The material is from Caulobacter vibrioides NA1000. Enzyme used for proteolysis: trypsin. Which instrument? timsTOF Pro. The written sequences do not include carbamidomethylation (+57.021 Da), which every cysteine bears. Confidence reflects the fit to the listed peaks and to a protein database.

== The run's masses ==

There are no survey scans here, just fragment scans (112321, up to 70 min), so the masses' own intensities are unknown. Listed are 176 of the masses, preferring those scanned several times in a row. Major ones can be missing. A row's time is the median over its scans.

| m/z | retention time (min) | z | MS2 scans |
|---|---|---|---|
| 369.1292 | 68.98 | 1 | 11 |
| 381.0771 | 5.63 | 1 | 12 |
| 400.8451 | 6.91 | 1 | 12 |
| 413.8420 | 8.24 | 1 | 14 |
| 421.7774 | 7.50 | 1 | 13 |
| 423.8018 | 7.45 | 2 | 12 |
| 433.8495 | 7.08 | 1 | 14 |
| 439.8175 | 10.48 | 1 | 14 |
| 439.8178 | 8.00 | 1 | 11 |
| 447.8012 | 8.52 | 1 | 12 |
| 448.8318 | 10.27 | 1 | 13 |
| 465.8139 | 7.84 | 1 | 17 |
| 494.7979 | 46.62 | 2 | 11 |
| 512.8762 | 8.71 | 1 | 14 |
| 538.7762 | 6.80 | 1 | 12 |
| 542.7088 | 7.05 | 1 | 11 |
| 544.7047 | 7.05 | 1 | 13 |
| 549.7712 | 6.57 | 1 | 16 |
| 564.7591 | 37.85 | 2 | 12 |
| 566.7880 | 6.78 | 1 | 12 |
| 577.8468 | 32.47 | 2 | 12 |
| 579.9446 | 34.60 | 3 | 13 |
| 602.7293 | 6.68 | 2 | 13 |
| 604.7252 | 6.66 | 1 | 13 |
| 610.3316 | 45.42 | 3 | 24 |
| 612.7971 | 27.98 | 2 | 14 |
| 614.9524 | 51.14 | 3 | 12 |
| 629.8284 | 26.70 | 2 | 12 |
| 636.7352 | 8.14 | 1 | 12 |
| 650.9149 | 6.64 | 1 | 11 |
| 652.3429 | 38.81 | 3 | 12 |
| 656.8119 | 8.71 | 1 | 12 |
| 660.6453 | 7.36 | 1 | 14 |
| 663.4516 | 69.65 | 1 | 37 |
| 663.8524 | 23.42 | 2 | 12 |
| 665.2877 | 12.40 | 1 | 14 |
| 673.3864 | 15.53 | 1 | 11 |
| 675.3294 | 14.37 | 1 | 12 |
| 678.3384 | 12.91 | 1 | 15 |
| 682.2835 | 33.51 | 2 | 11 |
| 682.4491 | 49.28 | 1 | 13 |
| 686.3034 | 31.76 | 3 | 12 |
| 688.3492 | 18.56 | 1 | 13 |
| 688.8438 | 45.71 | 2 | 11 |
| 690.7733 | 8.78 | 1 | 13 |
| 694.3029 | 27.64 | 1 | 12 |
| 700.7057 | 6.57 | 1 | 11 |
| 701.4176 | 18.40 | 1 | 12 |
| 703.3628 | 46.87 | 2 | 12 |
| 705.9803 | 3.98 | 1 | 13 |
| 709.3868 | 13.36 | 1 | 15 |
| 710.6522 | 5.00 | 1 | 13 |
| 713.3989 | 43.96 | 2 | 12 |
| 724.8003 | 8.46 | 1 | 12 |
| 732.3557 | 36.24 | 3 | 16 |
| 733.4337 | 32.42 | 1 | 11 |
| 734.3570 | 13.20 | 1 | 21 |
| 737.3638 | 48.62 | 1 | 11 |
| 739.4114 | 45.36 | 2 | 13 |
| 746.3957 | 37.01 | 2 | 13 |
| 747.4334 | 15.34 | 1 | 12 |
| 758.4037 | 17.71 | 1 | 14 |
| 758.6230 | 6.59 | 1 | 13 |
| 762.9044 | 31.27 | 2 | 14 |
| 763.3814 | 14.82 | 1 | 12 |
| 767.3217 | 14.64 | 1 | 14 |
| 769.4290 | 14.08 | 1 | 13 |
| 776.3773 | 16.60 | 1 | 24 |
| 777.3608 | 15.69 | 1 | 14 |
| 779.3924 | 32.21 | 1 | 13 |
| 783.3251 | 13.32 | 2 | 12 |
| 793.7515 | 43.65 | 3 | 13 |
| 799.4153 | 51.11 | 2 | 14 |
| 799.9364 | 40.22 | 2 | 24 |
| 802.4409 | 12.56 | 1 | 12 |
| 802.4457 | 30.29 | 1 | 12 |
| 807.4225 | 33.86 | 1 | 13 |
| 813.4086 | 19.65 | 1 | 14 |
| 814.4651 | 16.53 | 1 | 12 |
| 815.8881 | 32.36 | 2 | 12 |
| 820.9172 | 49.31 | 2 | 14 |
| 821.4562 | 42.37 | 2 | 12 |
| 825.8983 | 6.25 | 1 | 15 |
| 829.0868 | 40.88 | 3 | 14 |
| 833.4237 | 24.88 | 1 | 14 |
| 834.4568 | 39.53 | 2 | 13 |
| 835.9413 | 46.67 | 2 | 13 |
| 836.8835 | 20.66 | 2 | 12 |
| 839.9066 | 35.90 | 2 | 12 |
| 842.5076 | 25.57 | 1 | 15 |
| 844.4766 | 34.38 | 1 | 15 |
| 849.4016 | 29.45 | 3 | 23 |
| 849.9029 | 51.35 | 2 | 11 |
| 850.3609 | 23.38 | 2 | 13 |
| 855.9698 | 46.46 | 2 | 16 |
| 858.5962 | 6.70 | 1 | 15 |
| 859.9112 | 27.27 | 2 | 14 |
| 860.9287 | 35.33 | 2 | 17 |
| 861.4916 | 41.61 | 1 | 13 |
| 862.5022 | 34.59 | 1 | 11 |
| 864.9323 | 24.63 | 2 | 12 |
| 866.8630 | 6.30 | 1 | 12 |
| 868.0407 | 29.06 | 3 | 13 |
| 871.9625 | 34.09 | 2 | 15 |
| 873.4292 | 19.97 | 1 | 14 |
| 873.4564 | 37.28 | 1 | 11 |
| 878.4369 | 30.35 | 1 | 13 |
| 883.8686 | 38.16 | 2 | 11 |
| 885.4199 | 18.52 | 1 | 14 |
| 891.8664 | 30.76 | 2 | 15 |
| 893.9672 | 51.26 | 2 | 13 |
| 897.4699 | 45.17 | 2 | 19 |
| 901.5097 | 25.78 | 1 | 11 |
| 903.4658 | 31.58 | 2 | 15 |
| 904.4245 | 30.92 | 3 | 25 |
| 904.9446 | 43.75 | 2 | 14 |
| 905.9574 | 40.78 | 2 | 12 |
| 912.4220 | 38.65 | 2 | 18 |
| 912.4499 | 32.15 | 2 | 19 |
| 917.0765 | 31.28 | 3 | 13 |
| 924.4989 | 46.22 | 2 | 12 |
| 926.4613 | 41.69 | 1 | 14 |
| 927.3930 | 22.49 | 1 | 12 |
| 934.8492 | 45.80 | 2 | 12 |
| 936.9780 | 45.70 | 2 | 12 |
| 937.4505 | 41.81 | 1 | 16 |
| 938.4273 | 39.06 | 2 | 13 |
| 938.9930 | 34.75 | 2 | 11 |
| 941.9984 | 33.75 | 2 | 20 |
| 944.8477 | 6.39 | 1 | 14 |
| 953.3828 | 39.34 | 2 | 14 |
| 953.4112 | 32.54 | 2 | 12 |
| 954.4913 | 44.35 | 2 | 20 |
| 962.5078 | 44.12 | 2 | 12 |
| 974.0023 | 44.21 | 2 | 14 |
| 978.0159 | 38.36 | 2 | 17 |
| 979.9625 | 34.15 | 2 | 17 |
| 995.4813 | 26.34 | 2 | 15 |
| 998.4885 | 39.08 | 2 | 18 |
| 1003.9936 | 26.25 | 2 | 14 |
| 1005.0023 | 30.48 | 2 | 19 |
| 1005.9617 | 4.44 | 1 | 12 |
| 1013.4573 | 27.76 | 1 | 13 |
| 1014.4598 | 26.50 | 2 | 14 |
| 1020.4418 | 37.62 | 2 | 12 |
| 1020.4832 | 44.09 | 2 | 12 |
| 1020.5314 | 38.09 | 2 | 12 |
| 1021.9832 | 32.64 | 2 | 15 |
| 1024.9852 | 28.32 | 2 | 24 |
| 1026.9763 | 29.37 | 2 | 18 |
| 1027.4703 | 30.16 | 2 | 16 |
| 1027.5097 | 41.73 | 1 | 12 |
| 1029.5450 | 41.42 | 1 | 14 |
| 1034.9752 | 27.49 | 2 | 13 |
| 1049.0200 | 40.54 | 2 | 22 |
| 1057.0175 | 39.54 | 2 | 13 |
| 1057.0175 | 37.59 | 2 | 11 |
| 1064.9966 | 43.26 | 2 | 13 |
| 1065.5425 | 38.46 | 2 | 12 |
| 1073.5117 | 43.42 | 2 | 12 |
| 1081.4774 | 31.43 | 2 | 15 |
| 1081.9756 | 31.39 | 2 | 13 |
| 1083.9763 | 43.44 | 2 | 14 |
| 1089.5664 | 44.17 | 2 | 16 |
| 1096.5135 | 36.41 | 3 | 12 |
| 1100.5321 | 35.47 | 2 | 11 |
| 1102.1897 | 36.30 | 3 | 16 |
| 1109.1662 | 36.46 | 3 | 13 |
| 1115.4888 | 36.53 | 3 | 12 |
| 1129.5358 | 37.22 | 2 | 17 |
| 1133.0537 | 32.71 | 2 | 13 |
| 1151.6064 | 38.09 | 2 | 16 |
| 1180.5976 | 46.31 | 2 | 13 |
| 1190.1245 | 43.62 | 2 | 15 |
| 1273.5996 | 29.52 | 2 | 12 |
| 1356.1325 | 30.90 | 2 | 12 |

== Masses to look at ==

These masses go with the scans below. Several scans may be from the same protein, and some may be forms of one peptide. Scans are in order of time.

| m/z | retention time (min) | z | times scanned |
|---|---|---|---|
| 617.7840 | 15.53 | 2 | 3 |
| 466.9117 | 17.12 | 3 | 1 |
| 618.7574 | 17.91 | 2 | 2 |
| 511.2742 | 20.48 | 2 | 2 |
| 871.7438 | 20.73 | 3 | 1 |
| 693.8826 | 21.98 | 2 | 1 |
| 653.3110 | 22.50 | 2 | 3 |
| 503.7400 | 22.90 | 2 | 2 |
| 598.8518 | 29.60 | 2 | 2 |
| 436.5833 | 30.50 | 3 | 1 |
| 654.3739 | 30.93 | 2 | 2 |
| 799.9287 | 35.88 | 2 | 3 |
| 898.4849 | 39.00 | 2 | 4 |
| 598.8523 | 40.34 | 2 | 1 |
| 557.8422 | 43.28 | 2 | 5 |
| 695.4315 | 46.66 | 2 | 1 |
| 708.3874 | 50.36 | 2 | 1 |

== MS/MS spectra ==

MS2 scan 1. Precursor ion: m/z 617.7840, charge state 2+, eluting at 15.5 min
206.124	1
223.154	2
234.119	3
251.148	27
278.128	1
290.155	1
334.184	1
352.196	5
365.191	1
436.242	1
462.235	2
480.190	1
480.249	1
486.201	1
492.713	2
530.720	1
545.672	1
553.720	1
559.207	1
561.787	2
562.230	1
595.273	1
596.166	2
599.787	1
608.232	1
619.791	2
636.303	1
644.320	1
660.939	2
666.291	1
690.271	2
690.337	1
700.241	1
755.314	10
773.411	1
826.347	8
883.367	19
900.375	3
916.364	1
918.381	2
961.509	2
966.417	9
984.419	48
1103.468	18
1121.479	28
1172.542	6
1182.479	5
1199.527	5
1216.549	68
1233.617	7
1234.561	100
Explained peaks:
755.314,y6
826.347,y7 +A
883.367,y8 +G
984.419,y9 +T
492.713,y9^2
1121.479,y10 +H
251.148,b2 +LH
352.196,b3 +T
480.249,b5 +GA
918.381,b8 +YCD
530.720,b10^2 +AA
966.417,y9-H2O
1103.468,y10-H2O
334.184,b3-H2O
900.375,b8-H2O
486.201,b9-H2O^2
223.154,a2
1234.561,precursor
Peptide call: LHTGAYCDAAR
Match confidence: 0.99

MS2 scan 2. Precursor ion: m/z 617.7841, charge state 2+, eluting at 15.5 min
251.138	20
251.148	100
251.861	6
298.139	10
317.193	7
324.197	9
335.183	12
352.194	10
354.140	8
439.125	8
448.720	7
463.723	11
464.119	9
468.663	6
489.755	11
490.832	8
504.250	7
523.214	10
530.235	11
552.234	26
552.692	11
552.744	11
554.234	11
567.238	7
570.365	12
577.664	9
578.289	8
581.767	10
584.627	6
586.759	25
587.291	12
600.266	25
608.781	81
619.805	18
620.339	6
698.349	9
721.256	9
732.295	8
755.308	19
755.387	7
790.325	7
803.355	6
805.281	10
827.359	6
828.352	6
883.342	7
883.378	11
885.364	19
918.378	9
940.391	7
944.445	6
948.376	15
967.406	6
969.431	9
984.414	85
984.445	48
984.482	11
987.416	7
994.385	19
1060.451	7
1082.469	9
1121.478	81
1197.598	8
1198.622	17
The same precursor as scan 1 and at about the same time. The peaks in common include that scan's b2, b3, b8, y6, y8, y9 and y10.
Explained peaks:
317.193,y3 +AAR
755.308,y6 +YCD
883.378,y8 +GA
984.414,y9 +T
1121.478,y10 +H
251.148,b2 +LH
352.194,b3 +T
803.355,b7
918.378,b8 +D
1060.451,b10 +AA
967.406,y9-NH3
552.234,y10-H2O^2
324.197,a3
608.781,precursor-H2O^2
439.125,internal YCD
Peptide call: LHTGAYCDAAR
Match confidence: 0.99

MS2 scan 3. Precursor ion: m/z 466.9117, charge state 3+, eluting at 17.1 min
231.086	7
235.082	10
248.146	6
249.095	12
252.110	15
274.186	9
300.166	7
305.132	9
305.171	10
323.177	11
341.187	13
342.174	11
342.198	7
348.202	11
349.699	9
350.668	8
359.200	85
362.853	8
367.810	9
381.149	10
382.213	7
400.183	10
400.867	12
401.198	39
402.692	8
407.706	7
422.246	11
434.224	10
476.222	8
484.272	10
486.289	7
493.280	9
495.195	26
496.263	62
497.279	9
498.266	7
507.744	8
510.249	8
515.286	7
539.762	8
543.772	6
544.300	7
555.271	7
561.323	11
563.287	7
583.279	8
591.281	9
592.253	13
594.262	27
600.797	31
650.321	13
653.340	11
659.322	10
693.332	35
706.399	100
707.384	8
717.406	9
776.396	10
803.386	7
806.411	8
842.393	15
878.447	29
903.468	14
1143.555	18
Explained peaks:
359.200,y3 +PSR
496.263,y4 +H
305.171,y5^2 +L
706.399,y6 +P
878.447,y8 +GD
543.772,y10^2 +HA
1143.555,y11 +G
600.797,y12^2 +G
400.867,y12^3
650.321,y13^2 +V
693.332,b8
903.468,b10 +PL
341.187,y3-H2O
342.174,y3-NH3
563.287,y11-H2O^2
252.110,internal GGH
348.202,internal PLH
381.149,internal HAGD
Peptide call: VVGGHAGDPLHPSR
Match confidence: 0.99

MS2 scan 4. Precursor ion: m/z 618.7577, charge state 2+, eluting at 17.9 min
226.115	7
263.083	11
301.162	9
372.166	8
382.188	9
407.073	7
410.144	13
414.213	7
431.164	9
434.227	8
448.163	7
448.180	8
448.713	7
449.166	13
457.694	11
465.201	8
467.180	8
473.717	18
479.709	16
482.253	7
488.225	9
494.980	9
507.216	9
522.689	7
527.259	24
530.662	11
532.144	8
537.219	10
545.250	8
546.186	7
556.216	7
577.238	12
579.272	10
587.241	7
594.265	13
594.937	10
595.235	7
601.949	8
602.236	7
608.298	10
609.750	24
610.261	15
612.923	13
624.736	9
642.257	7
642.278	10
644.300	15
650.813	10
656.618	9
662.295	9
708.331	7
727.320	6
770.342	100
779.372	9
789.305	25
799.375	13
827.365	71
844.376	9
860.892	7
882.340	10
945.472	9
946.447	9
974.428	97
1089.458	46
Explained peaks:
263.083,y2 +DE
467.180,y4 +GF
595.235,y5 +Q
301.162,b3 +GSR
527.259,b5 +PE
642.278,b6 +D
770.342,b7 +Q
827.365,b8 +G
974.428,b9 +F
1089.458,b10 +D
449.166,y4-H2O
609.750,precursor-H2O^2
448.180,internal DQGF
Peptide call: GSRPEDQGFDE
Match confidence: 0.99

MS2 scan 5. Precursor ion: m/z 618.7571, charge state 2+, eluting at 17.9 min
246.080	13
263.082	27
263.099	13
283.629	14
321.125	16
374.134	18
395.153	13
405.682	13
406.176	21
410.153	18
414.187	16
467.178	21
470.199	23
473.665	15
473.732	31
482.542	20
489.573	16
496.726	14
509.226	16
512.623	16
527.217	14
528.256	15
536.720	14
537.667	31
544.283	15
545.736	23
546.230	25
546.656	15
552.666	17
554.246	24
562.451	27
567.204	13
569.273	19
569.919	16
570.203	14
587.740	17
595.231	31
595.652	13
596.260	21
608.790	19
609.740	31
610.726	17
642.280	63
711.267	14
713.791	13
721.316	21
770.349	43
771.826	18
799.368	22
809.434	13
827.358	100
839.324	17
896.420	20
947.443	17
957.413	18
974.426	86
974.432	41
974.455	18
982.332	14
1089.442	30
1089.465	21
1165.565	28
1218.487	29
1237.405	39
The same precursor as scan 4 and at about the same time. Shared peaks include that scan's b6, b7, b8, b9, b10, y4 and y5.
Explained peaks:
410.153,y3 +FDE
467.178,y4 +G
595.231,y5 +Q
642.280,b6
770.349,b7 +Q
827.358,b8 +G
414.187,b8^2
974.432,b9 +F
1089.465,b10 +D
957.413,b9-NH3
536.720,b10-NH3^2
799.368,a8
Peptide call: GSRPEDQGFDE
Match confidence: 0.98

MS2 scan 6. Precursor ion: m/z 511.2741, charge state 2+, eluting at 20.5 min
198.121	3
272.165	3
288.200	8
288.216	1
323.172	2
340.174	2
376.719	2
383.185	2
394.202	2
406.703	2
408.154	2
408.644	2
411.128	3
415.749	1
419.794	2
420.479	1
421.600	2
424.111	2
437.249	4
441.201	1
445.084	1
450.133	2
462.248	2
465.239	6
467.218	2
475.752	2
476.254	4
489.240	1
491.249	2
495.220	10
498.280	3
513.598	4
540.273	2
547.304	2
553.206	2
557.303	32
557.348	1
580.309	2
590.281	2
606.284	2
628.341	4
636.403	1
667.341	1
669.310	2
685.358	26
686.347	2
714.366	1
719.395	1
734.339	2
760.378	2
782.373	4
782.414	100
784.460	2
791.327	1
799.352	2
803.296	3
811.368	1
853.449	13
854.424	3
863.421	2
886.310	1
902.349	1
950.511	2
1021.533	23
Explained peaks:
288.200,y2 +LR
557.303,y5 +PGD
628.341,y6 +A
685.358,y7 +G
782.414,y8 +P
853.449,y9 +A
950.511,y10 +P
475.752,y10^2
394.202,b5
465.239,b6 +A
734.339,b9 +PGD
540.273,y5-NH3
667.341,y7-H2O
437.249,a6
1021.533,precursor
323.172,internal PAPG
495.220,internal PGAPGD
Peptide call: APAPGAPGDLR
Match confidence: 0.99

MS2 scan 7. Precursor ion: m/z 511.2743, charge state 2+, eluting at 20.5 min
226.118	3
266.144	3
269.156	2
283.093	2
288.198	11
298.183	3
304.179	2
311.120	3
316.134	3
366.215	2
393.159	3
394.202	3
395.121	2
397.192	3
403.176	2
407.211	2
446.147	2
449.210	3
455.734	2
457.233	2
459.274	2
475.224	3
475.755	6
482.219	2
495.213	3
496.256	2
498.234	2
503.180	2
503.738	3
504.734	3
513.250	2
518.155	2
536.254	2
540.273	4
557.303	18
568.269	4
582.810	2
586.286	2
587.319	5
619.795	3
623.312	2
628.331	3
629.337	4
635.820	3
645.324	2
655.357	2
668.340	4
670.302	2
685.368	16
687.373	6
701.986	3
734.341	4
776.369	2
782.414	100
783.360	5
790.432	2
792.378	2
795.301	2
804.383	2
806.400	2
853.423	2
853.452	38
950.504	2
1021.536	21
The same precursor as scan 6 and at about the same time. Recurring here: that scan's y2, y5, y6, y7, y8, y9, y10 and y10^2.
Explained peaks:
288.198,y2 +LR
557.303,y5 +PGD
628.331,y6 +A
685.368,y7 +G
782.414,y8 +P
853.452,y9 +A
950.504,y10 +P
475.755,y10^2
394.202,b5
734.341,b9
540.273,y5-NH3
668.340,y7-NH3
366.215,a5
1021.536,precursor
226.118,internal APG
Peptide call: APAPGAPGDLR
Match confidence: 0.99

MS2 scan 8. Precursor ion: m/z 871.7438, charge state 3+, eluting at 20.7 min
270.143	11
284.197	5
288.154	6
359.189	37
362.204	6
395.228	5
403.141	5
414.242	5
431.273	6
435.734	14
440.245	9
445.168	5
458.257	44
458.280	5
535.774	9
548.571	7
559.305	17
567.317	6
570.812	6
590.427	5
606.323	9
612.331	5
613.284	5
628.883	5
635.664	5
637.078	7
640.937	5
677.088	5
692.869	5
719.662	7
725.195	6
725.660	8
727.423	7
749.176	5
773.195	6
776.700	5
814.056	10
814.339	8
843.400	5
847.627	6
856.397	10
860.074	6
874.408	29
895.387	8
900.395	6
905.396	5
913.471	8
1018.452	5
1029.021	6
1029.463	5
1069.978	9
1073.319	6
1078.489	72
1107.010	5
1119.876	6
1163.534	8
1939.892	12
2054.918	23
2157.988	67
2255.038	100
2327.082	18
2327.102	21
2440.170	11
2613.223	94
Explained peaks:
362.204,y3 +SQK
435.734,y8^2
1939.892,y19
2054.918,y20 +D
1078.489,y21^2 +T
2255.038,y22 +V
1163.534,y23^2 +A
288.154,b3 +SSL
359.189,b4 +A
458.257,b5 +V
559.305,b6 +T
1069.978,y21-NH3^2
270.143,b3-H2O
440.245,b5-H2O
900.395,b9-H2O
2613.223,precursor
284.197,internal LAV
Peptide call: SSLAVTDDEQGQDGAAPTPDKPASQK
Match confidence: 0.90

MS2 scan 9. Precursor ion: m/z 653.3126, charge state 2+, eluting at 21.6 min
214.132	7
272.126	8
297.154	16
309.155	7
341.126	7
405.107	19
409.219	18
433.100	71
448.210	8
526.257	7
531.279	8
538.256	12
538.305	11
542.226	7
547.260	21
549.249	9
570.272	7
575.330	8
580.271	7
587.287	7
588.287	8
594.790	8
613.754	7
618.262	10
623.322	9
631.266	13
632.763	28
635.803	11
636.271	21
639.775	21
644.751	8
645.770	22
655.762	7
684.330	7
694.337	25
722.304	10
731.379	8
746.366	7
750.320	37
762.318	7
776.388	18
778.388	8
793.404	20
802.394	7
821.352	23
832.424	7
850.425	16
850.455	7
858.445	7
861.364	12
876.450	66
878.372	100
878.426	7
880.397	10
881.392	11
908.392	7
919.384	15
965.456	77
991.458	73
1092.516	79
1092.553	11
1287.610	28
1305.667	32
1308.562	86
Explained peaks:
549.249,y4
636.271,y5 +S
750.320,y6 +N
821.352,y7 +A
878.372,y8 +G
991.458,y9 +L
1092.516,y10 +T
618.262,y5-H2O
861.364,y8-NH3
538.256,y10-NH3^2
587.287,y11-H2O^2
297.154,b3-H2O
538.305,b6-H2O
Peptide call: NVTLGANSCVDR
Match confidence: 0.99

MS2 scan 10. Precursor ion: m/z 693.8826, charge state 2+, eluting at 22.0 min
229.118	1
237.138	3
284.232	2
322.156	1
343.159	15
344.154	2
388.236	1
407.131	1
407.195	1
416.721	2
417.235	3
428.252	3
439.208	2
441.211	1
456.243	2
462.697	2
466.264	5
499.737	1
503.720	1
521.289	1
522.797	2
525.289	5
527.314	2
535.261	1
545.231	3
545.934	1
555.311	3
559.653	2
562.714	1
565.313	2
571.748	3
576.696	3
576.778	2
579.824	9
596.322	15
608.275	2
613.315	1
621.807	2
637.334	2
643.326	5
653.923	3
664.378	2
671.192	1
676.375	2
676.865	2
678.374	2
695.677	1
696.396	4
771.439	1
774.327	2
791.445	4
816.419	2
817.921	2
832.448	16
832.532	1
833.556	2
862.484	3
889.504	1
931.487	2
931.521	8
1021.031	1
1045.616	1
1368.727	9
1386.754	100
Explained peaks:
388.236,y3 +NVR
525.289,y4 +H
596.322,y5 +A
832.448,y7 +HV
931.521,y8 +V
466.264,y8^2
522.797,y9^2 +L
579.824,y10^2 +N
637.334,y11^2 +D
229.118,b2 +ID
343.159,b3 +N
456.243,b4 +L
555.311,b5 +V
791.445,b7 +HV
862.484,b8 +A
678.374,y6-NH3
527.314,a5
1386.754,precursor
Peptide call: IDNLVHVAHNVR
Match confidence: 0.99

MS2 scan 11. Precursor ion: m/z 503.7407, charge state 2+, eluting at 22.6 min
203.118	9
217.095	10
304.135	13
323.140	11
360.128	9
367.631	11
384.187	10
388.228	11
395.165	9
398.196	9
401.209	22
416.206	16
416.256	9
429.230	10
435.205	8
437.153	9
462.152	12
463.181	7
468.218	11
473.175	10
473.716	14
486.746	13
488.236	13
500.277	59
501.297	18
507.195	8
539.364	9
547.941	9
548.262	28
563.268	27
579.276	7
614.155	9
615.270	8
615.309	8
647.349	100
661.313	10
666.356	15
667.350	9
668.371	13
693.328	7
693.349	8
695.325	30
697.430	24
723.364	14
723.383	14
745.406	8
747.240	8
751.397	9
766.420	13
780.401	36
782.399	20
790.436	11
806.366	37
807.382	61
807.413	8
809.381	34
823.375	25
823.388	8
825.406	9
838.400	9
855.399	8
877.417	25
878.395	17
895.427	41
Explained peaks:
401.209,y3 +RPE
500.277,y4 +V
647.349,y5 +F
468.218,y8^2 +GAC
360.128,b4
507.195,b5 +F
384.187,y3-NH3
563.268,internal CFVR
Peptide call: AGACFVRPE
Match confidence: 0.99

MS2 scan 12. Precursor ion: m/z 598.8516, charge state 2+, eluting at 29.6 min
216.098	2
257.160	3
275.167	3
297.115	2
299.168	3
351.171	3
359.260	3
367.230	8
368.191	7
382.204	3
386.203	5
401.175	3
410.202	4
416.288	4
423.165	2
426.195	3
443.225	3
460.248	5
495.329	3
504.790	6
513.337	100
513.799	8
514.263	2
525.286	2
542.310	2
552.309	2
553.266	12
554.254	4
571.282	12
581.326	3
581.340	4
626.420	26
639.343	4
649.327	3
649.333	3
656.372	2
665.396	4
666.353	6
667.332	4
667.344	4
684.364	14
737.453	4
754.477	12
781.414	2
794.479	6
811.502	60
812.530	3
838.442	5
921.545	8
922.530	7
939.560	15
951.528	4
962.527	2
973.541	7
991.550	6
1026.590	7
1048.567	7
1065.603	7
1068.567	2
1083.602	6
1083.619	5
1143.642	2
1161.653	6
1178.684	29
Explained peaks:
359.260,y3 +LVK
416.288,y4 +G
513.337,y5 +P
626.420,y6 +I
754.477,y7 +Q
811.502,y8 +G
939.560,y9 +Q
1026.590,y10 +S
513.799,y10^2
1083.619,y11 +G
542.310,y11^2
386.203,b4
443.225,b5 +G
571.282,b6 +Q
684.364,b7 +I
781.414,b8 +P
838.442,b9 +G
951.528,b10 +L
737.453,y7-NH3
794.479,y8-NH3
922.530,y9-NH3
504.790,y10-H2O^2
1065.603,y11-H2O
368.191,b4-H2O
426.195,b5-NH3
553.266,b6-H2O
554.254,b6-NH3
666.353,b7-H2O
667.344,b7-NH3
656.372,a7
216.098,internal SQ
299.168,internal GQI
367.230,internal PGLV
401.175,internal SQGQ
Peptide call: LGSQGQIPGLVK
Match confidence: 0.99

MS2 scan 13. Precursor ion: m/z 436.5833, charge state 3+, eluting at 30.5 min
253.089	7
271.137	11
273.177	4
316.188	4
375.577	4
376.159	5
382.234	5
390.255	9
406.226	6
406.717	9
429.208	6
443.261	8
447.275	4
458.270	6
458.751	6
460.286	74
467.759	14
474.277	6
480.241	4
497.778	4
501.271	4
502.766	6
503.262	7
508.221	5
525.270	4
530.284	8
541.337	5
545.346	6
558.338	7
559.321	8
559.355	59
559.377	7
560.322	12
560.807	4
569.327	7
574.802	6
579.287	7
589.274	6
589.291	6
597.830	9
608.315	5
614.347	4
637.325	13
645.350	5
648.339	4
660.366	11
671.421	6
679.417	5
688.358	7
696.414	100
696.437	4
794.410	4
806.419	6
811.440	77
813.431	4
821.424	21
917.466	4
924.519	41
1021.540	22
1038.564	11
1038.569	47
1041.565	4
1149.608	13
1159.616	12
Explained peaks:
460.286,y4
559.355,y5 +V
696.414,y6 +H
811.440,y7 +D
406.226,y7^2
924.519,y8 +I
1038.569,y9 +N
569.327,y10^2 +V
597.830,y11^2 +G
443.261,y4-NH3
541.337,y5-H2O
794.410,y7-NH3
1021.540,y9-NH3
560.322,y10-H2O^2
560.807,y10-NH3^2
271.137,internal GVN
Peptide call: LGVNIDHVATIR
Match confidence: 0.99

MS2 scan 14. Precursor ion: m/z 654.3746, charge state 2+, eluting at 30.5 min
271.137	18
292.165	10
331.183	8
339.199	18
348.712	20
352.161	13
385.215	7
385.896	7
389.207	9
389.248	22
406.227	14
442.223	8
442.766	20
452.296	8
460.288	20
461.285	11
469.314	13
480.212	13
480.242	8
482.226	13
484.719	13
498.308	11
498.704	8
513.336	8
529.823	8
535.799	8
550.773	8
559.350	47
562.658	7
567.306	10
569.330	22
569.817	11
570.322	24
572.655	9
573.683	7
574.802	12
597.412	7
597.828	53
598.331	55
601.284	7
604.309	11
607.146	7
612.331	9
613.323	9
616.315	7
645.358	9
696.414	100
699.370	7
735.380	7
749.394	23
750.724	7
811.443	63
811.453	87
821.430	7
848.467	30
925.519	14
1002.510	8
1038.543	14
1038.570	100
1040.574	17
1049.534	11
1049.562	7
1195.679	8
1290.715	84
The same neutral mass as scan 13, at another charge and at about the same time. Recurring here: that scan's y4, y5, y6, y7, y7^2, y9, y10^2 and y11^2.
Explained peaks:
389.248,y3 +TIR
460.288,y4 +A
559.350,y5 +V
696.414,y6 +H
348.712,y6^2
811.443,y7 +D
406.227,y7^2
1038.570,y9 +NI
569.330,y10^2 +V
597.828,y11^2 +G
612.331,b6
749.394,b7 +H
848.467,b8 +V
645.358,precursor-H2O^2
352.161,internal DHV
598.331,y11^2 isotope
Peptide call: LGVNIDHVATIR
Match confidence: 0.99

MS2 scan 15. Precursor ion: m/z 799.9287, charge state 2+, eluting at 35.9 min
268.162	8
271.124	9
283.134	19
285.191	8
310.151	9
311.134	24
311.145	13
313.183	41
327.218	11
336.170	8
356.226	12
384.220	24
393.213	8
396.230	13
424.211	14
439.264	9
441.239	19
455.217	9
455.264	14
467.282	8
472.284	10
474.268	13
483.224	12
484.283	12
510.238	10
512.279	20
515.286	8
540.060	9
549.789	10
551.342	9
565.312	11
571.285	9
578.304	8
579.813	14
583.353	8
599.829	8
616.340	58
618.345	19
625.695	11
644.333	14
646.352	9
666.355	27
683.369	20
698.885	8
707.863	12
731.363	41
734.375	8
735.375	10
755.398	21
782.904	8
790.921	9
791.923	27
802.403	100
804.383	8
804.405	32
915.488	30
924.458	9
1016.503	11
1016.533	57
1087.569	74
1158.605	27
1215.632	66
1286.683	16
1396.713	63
Explained peaks:
474.268,y4
616.340,y6 +AA
731.363,y7 +D
802.403,y8 +A
915.488,y9 +L
1016.533,y10 +T
1087.569,y11 +A
1158.605,y12 +A
579.813,y12^2
1215.632,y13 +G
1286.683,y14 +A
707.863,y15^2 +Q
313.183,b3 +LAQ
384.220,b4 +A
441.239,b5 +G
512.279,b6 +A
1396.713,y15-H2O
734.375,y16-H2O^2
424.211,b5-NH3
565.312,b7-H2O
666.355,b8-H2O
285.191,a3
356.226,a4
484.283,a6
790.921,precursor-H2O^2
Peptide call: LAQAGAATLADAALGER
Match confidence: 0.99

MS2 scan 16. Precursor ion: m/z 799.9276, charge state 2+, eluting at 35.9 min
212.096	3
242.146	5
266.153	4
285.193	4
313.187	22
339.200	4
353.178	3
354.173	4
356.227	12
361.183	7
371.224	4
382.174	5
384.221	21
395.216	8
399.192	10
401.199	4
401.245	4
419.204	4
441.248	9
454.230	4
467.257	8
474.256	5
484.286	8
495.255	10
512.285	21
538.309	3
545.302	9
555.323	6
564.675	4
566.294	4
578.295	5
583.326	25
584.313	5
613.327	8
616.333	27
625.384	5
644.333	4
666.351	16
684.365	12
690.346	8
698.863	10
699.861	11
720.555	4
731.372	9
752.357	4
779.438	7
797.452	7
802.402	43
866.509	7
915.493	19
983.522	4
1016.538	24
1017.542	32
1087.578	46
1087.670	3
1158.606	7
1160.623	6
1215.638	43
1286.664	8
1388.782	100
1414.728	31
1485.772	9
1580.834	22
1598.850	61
Same precursor as scan 15 and at about the same time. Recurring here: that scan's y7, y8, y9, y10, y11, y12, y13 and y14.
Explained peaks:
361.183,y3 +GER
545.302,y5 +AL
616.333,y6 +A
731.372,y7 +D
802.402,y8 +A
915.493,y9 +L
1016.538,y10 +T
1087.578,y11 +A
1158.606,y12 +A
1215.638,y13 +G
1286.664,y14 +A
1414.728,y15 +Q
1485.772,y16 +A
313.187,b3 +LAQ
384.221,b4 +A
441.248,b5 +G
512.285,b6 +A
583.326,b7 +A
684.365,b8 +T
797.452,b9 +L
983.522,b11 +AD
698.863,y15-H2O^2
495.255,b6-NH3
566.294,b7-NH3
666.351,b8-H2O
779.438,b9-H2O
285.193,a3
356.227,a4
484.286,a6
555.323,a7
1598.850,precursor
Peptide call: LAQAGAATLADAALGER
Match confidence: 0.99

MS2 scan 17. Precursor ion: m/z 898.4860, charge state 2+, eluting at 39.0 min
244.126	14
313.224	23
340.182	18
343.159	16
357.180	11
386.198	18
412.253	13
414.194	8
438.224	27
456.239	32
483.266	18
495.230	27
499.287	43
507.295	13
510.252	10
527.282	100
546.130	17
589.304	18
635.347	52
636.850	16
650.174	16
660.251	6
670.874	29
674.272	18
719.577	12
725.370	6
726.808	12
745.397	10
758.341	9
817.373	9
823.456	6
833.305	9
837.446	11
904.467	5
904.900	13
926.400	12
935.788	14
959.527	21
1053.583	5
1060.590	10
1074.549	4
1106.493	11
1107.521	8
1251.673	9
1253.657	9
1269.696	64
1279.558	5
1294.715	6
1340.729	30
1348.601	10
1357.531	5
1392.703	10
Explained peaks:
745.397,y8
959.527,y10 +TI
1269.696,y13 +PNV
635.347,y13^2
1340.729,y14 +A
670.874,y14^2
343.159,b4
456.239,b5 +L
527.282,b6 +A
837.446,b9 +PNV
1251.673,y13-H2O
244.126,a3
499.287,a6
Peptide call: DGVALAPNVTIGQGASIGR
Match confidence: 0.90

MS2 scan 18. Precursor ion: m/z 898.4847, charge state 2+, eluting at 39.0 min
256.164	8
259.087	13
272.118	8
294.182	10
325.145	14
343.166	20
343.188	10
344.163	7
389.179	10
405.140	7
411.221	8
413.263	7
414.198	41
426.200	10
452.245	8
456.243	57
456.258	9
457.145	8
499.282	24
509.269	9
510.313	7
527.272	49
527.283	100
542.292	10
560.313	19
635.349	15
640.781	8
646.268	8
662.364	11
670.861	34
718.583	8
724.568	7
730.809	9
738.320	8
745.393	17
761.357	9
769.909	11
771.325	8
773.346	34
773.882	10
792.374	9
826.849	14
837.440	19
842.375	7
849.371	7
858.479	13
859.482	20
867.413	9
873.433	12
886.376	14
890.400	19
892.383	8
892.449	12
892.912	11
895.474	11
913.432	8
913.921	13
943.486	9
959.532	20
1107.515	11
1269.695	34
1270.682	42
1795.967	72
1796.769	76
Same precursor as scan 17 and at about the same time. Recurring here: scan 17's b5, b6, b9, y8, y10, y13, y13^2 and y14^2.
Explained peaks:
560.313,y6
745.393,y8 +GQ
858.479,y9 +I
959.532,y10 +T
1269.695,y13 +PNV
635.349,y13^2
670.861,y14^2 +A
343.166,b4
456.243,b5 +L
527.283,b6 +A
837.440,b9 +PNV
662.364,y14-NH3^2
325.145,b4-H2O
509.269,b6-H2O
1795.967,precursor
256.164,internal ALA
Peptide call: DGVALAPNVTIGQGASIGR
Match confidence: 0.90

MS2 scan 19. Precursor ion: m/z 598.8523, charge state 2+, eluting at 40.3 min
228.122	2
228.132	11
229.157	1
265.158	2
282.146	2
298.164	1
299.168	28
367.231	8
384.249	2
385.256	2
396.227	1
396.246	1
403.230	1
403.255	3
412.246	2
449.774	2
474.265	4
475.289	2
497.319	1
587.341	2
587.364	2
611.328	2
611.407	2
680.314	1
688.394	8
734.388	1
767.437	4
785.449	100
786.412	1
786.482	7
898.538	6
Explained peaks:
785.449,y7
898.538,y8 +L
449.774,y8^2
228.132,b2 +NL
299.168,b3 +A
282.146,b3-NH3
688.394,b7-NH3
Peptide call: NLALVHGFAVR
Match confidence: 0.55

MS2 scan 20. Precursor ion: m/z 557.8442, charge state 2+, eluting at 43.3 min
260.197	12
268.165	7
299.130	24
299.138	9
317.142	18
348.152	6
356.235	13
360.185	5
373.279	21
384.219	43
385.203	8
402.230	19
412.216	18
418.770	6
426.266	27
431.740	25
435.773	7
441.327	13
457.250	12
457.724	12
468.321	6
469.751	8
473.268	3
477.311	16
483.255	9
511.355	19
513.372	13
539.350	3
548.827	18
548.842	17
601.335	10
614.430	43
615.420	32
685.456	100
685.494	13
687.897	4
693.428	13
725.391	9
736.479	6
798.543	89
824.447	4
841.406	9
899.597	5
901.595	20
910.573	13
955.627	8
Explained peaks:
260.197,y2 +LK
373.279,y3 +L
614.430,y6 +GAL
685.456,y7 +A
798.543,y8 +I
899.597,y9 +T
317.142,b4
477.311,y10-NH3^2
299.138,b4-H2O
412.216,b5-H2O
483.255,b6-H2O
548.842,precursor-H2O^2
Peptide call: SGATIAGALLLK
Match confidence: 0.99

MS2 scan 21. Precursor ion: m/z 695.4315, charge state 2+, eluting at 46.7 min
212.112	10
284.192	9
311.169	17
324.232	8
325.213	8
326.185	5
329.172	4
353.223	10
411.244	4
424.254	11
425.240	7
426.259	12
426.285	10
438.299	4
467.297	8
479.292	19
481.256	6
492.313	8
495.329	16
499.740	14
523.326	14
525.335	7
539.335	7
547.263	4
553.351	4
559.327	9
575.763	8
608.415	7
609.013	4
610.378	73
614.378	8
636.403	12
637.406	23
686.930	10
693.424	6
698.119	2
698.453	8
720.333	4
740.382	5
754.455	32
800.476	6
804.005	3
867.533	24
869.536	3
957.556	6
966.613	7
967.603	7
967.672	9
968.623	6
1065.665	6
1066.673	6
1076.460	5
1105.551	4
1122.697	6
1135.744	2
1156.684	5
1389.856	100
Explained peaks:
754.455,y8
867.533,y9 +I
966.613,y10 +V
1065.665,y11 +V
1122.697,y12 +G
610.378,y13^2 +P
424.254,b5
523.326,b6 +V
636.403,b7 +I
693.424,b8 +G
495.329,a6
608.415,a7
686.930,precursor-NH3^2
1389.856,precursor
311.169,internal GPGV
1066.673,y11 isotope
Peptide call: IGPGVVIGPGVVIGR
Match confidence: 0.99

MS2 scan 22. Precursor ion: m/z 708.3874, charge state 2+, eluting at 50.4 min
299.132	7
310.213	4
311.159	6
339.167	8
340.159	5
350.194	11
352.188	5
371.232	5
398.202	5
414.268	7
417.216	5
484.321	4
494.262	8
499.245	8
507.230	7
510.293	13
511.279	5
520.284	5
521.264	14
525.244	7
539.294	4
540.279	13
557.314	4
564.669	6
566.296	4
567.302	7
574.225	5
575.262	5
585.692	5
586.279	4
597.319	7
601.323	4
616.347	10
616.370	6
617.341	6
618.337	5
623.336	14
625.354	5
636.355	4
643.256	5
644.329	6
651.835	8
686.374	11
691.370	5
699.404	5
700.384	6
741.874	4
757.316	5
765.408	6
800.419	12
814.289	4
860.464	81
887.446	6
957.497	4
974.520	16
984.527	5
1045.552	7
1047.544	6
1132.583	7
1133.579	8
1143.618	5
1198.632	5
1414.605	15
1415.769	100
Explained peaks:
616.347,y6
860.464,y8 +PF
974.520,y9 +N
1045.552,y10 +A
1132.583,y11 +S
623.336,y12^2 +L
651.835,y13^2 +G
371.232,b4
800.419,b8
1198.632,b12
957.497,y9-NH3
1415.769,precursor
1133.579,y11 isotope
Peptide call: LGLSANPFGPIMAK
Match confidence: 0.99

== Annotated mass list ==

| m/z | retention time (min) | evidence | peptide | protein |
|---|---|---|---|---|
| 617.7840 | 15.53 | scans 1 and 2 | LHTGAYCDAAR | pdxJ |
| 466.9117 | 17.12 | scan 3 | VVGGHAGDPLHPSR | Arylsulfatase family protein (A0A0H3C7G1) |
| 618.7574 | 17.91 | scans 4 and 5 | GSRPEDQGFDE | Arylsulfatase family protein (A0A0H3C7G1) |
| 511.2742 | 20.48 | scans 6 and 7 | APAPGAPGDLR | cpaM |
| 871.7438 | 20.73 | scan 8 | SSLAVTDDEQGQDGAAPTPDKPASQK | DegP/HtrA-family serine protease (A0A0H3CA51) |
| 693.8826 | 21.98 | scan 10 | IDNLVHVAHNVR | lpxD |
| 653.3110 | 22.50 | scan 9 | NVTLGANSCVDR | lpxD |
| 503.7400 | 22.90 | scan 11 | AGACFVRPE | lpxD |
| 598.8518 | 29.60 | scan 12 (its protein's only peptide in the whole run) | LGSQGQIPGLVK | rpsN (rests on one peptide) |
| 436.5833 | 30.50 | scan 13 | LGVNIDHVATIR | pdxJ |
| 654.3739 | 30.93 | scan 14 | LGVNIDHVATIR | pdxJ |
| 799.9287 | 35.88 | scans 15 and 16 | LAQAGAATLADAALGER | lpxD |
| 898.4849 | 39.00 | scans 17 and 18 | DGVALAPNVTIGQGASIGR | lpxD |
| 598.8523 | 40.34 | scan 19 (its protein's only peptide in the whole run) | NLALVHGFAVR (uncertain) | FecR family protein (A0A290MIZ7), if the peptide is right (rests on one peptide) |
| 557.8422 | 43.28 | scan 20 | SGATIAGALLLK | uppP |
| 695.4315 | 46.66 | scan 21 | IGPGVVIGPGVVIGR | lpxD |
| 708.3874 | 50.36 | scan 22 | LGLSANPFGPIMAK | cpaM |

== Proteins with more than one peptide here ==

- Scans 1, 2, 13 and 14: 2 peptides of Pyridoxine 5'-phosphate synthase (pdxJ, B8H623). These scans cover residues 5-16 and 156-166 of its 254 residues.
- Scans 3, 4 and 5: 2 peptides of Arylsulfatase family protein (CCNA_01230, A0A0H3C7G1). These scans cover residues 145-158 and 207-217 of its 551 residues.
- Scans 6, 7 and 22: 2 peptides of Polysaccharide deacetylase cpaM (cpaM, A0A0H3CCI5). These scans cover residues 15-25 and 103-116 of its 394 residues.
- Scans 9, 10, 11, 15, 16, 17, 18 and 21: 6 peptides of UDP-3-O-acylglucosamine N-acyltransferase (lpxD, B8GWR3). These scans cover residues 18-34, 67-75, 124-142, 146-160, 215-226 and 240-251 of its 339 residues.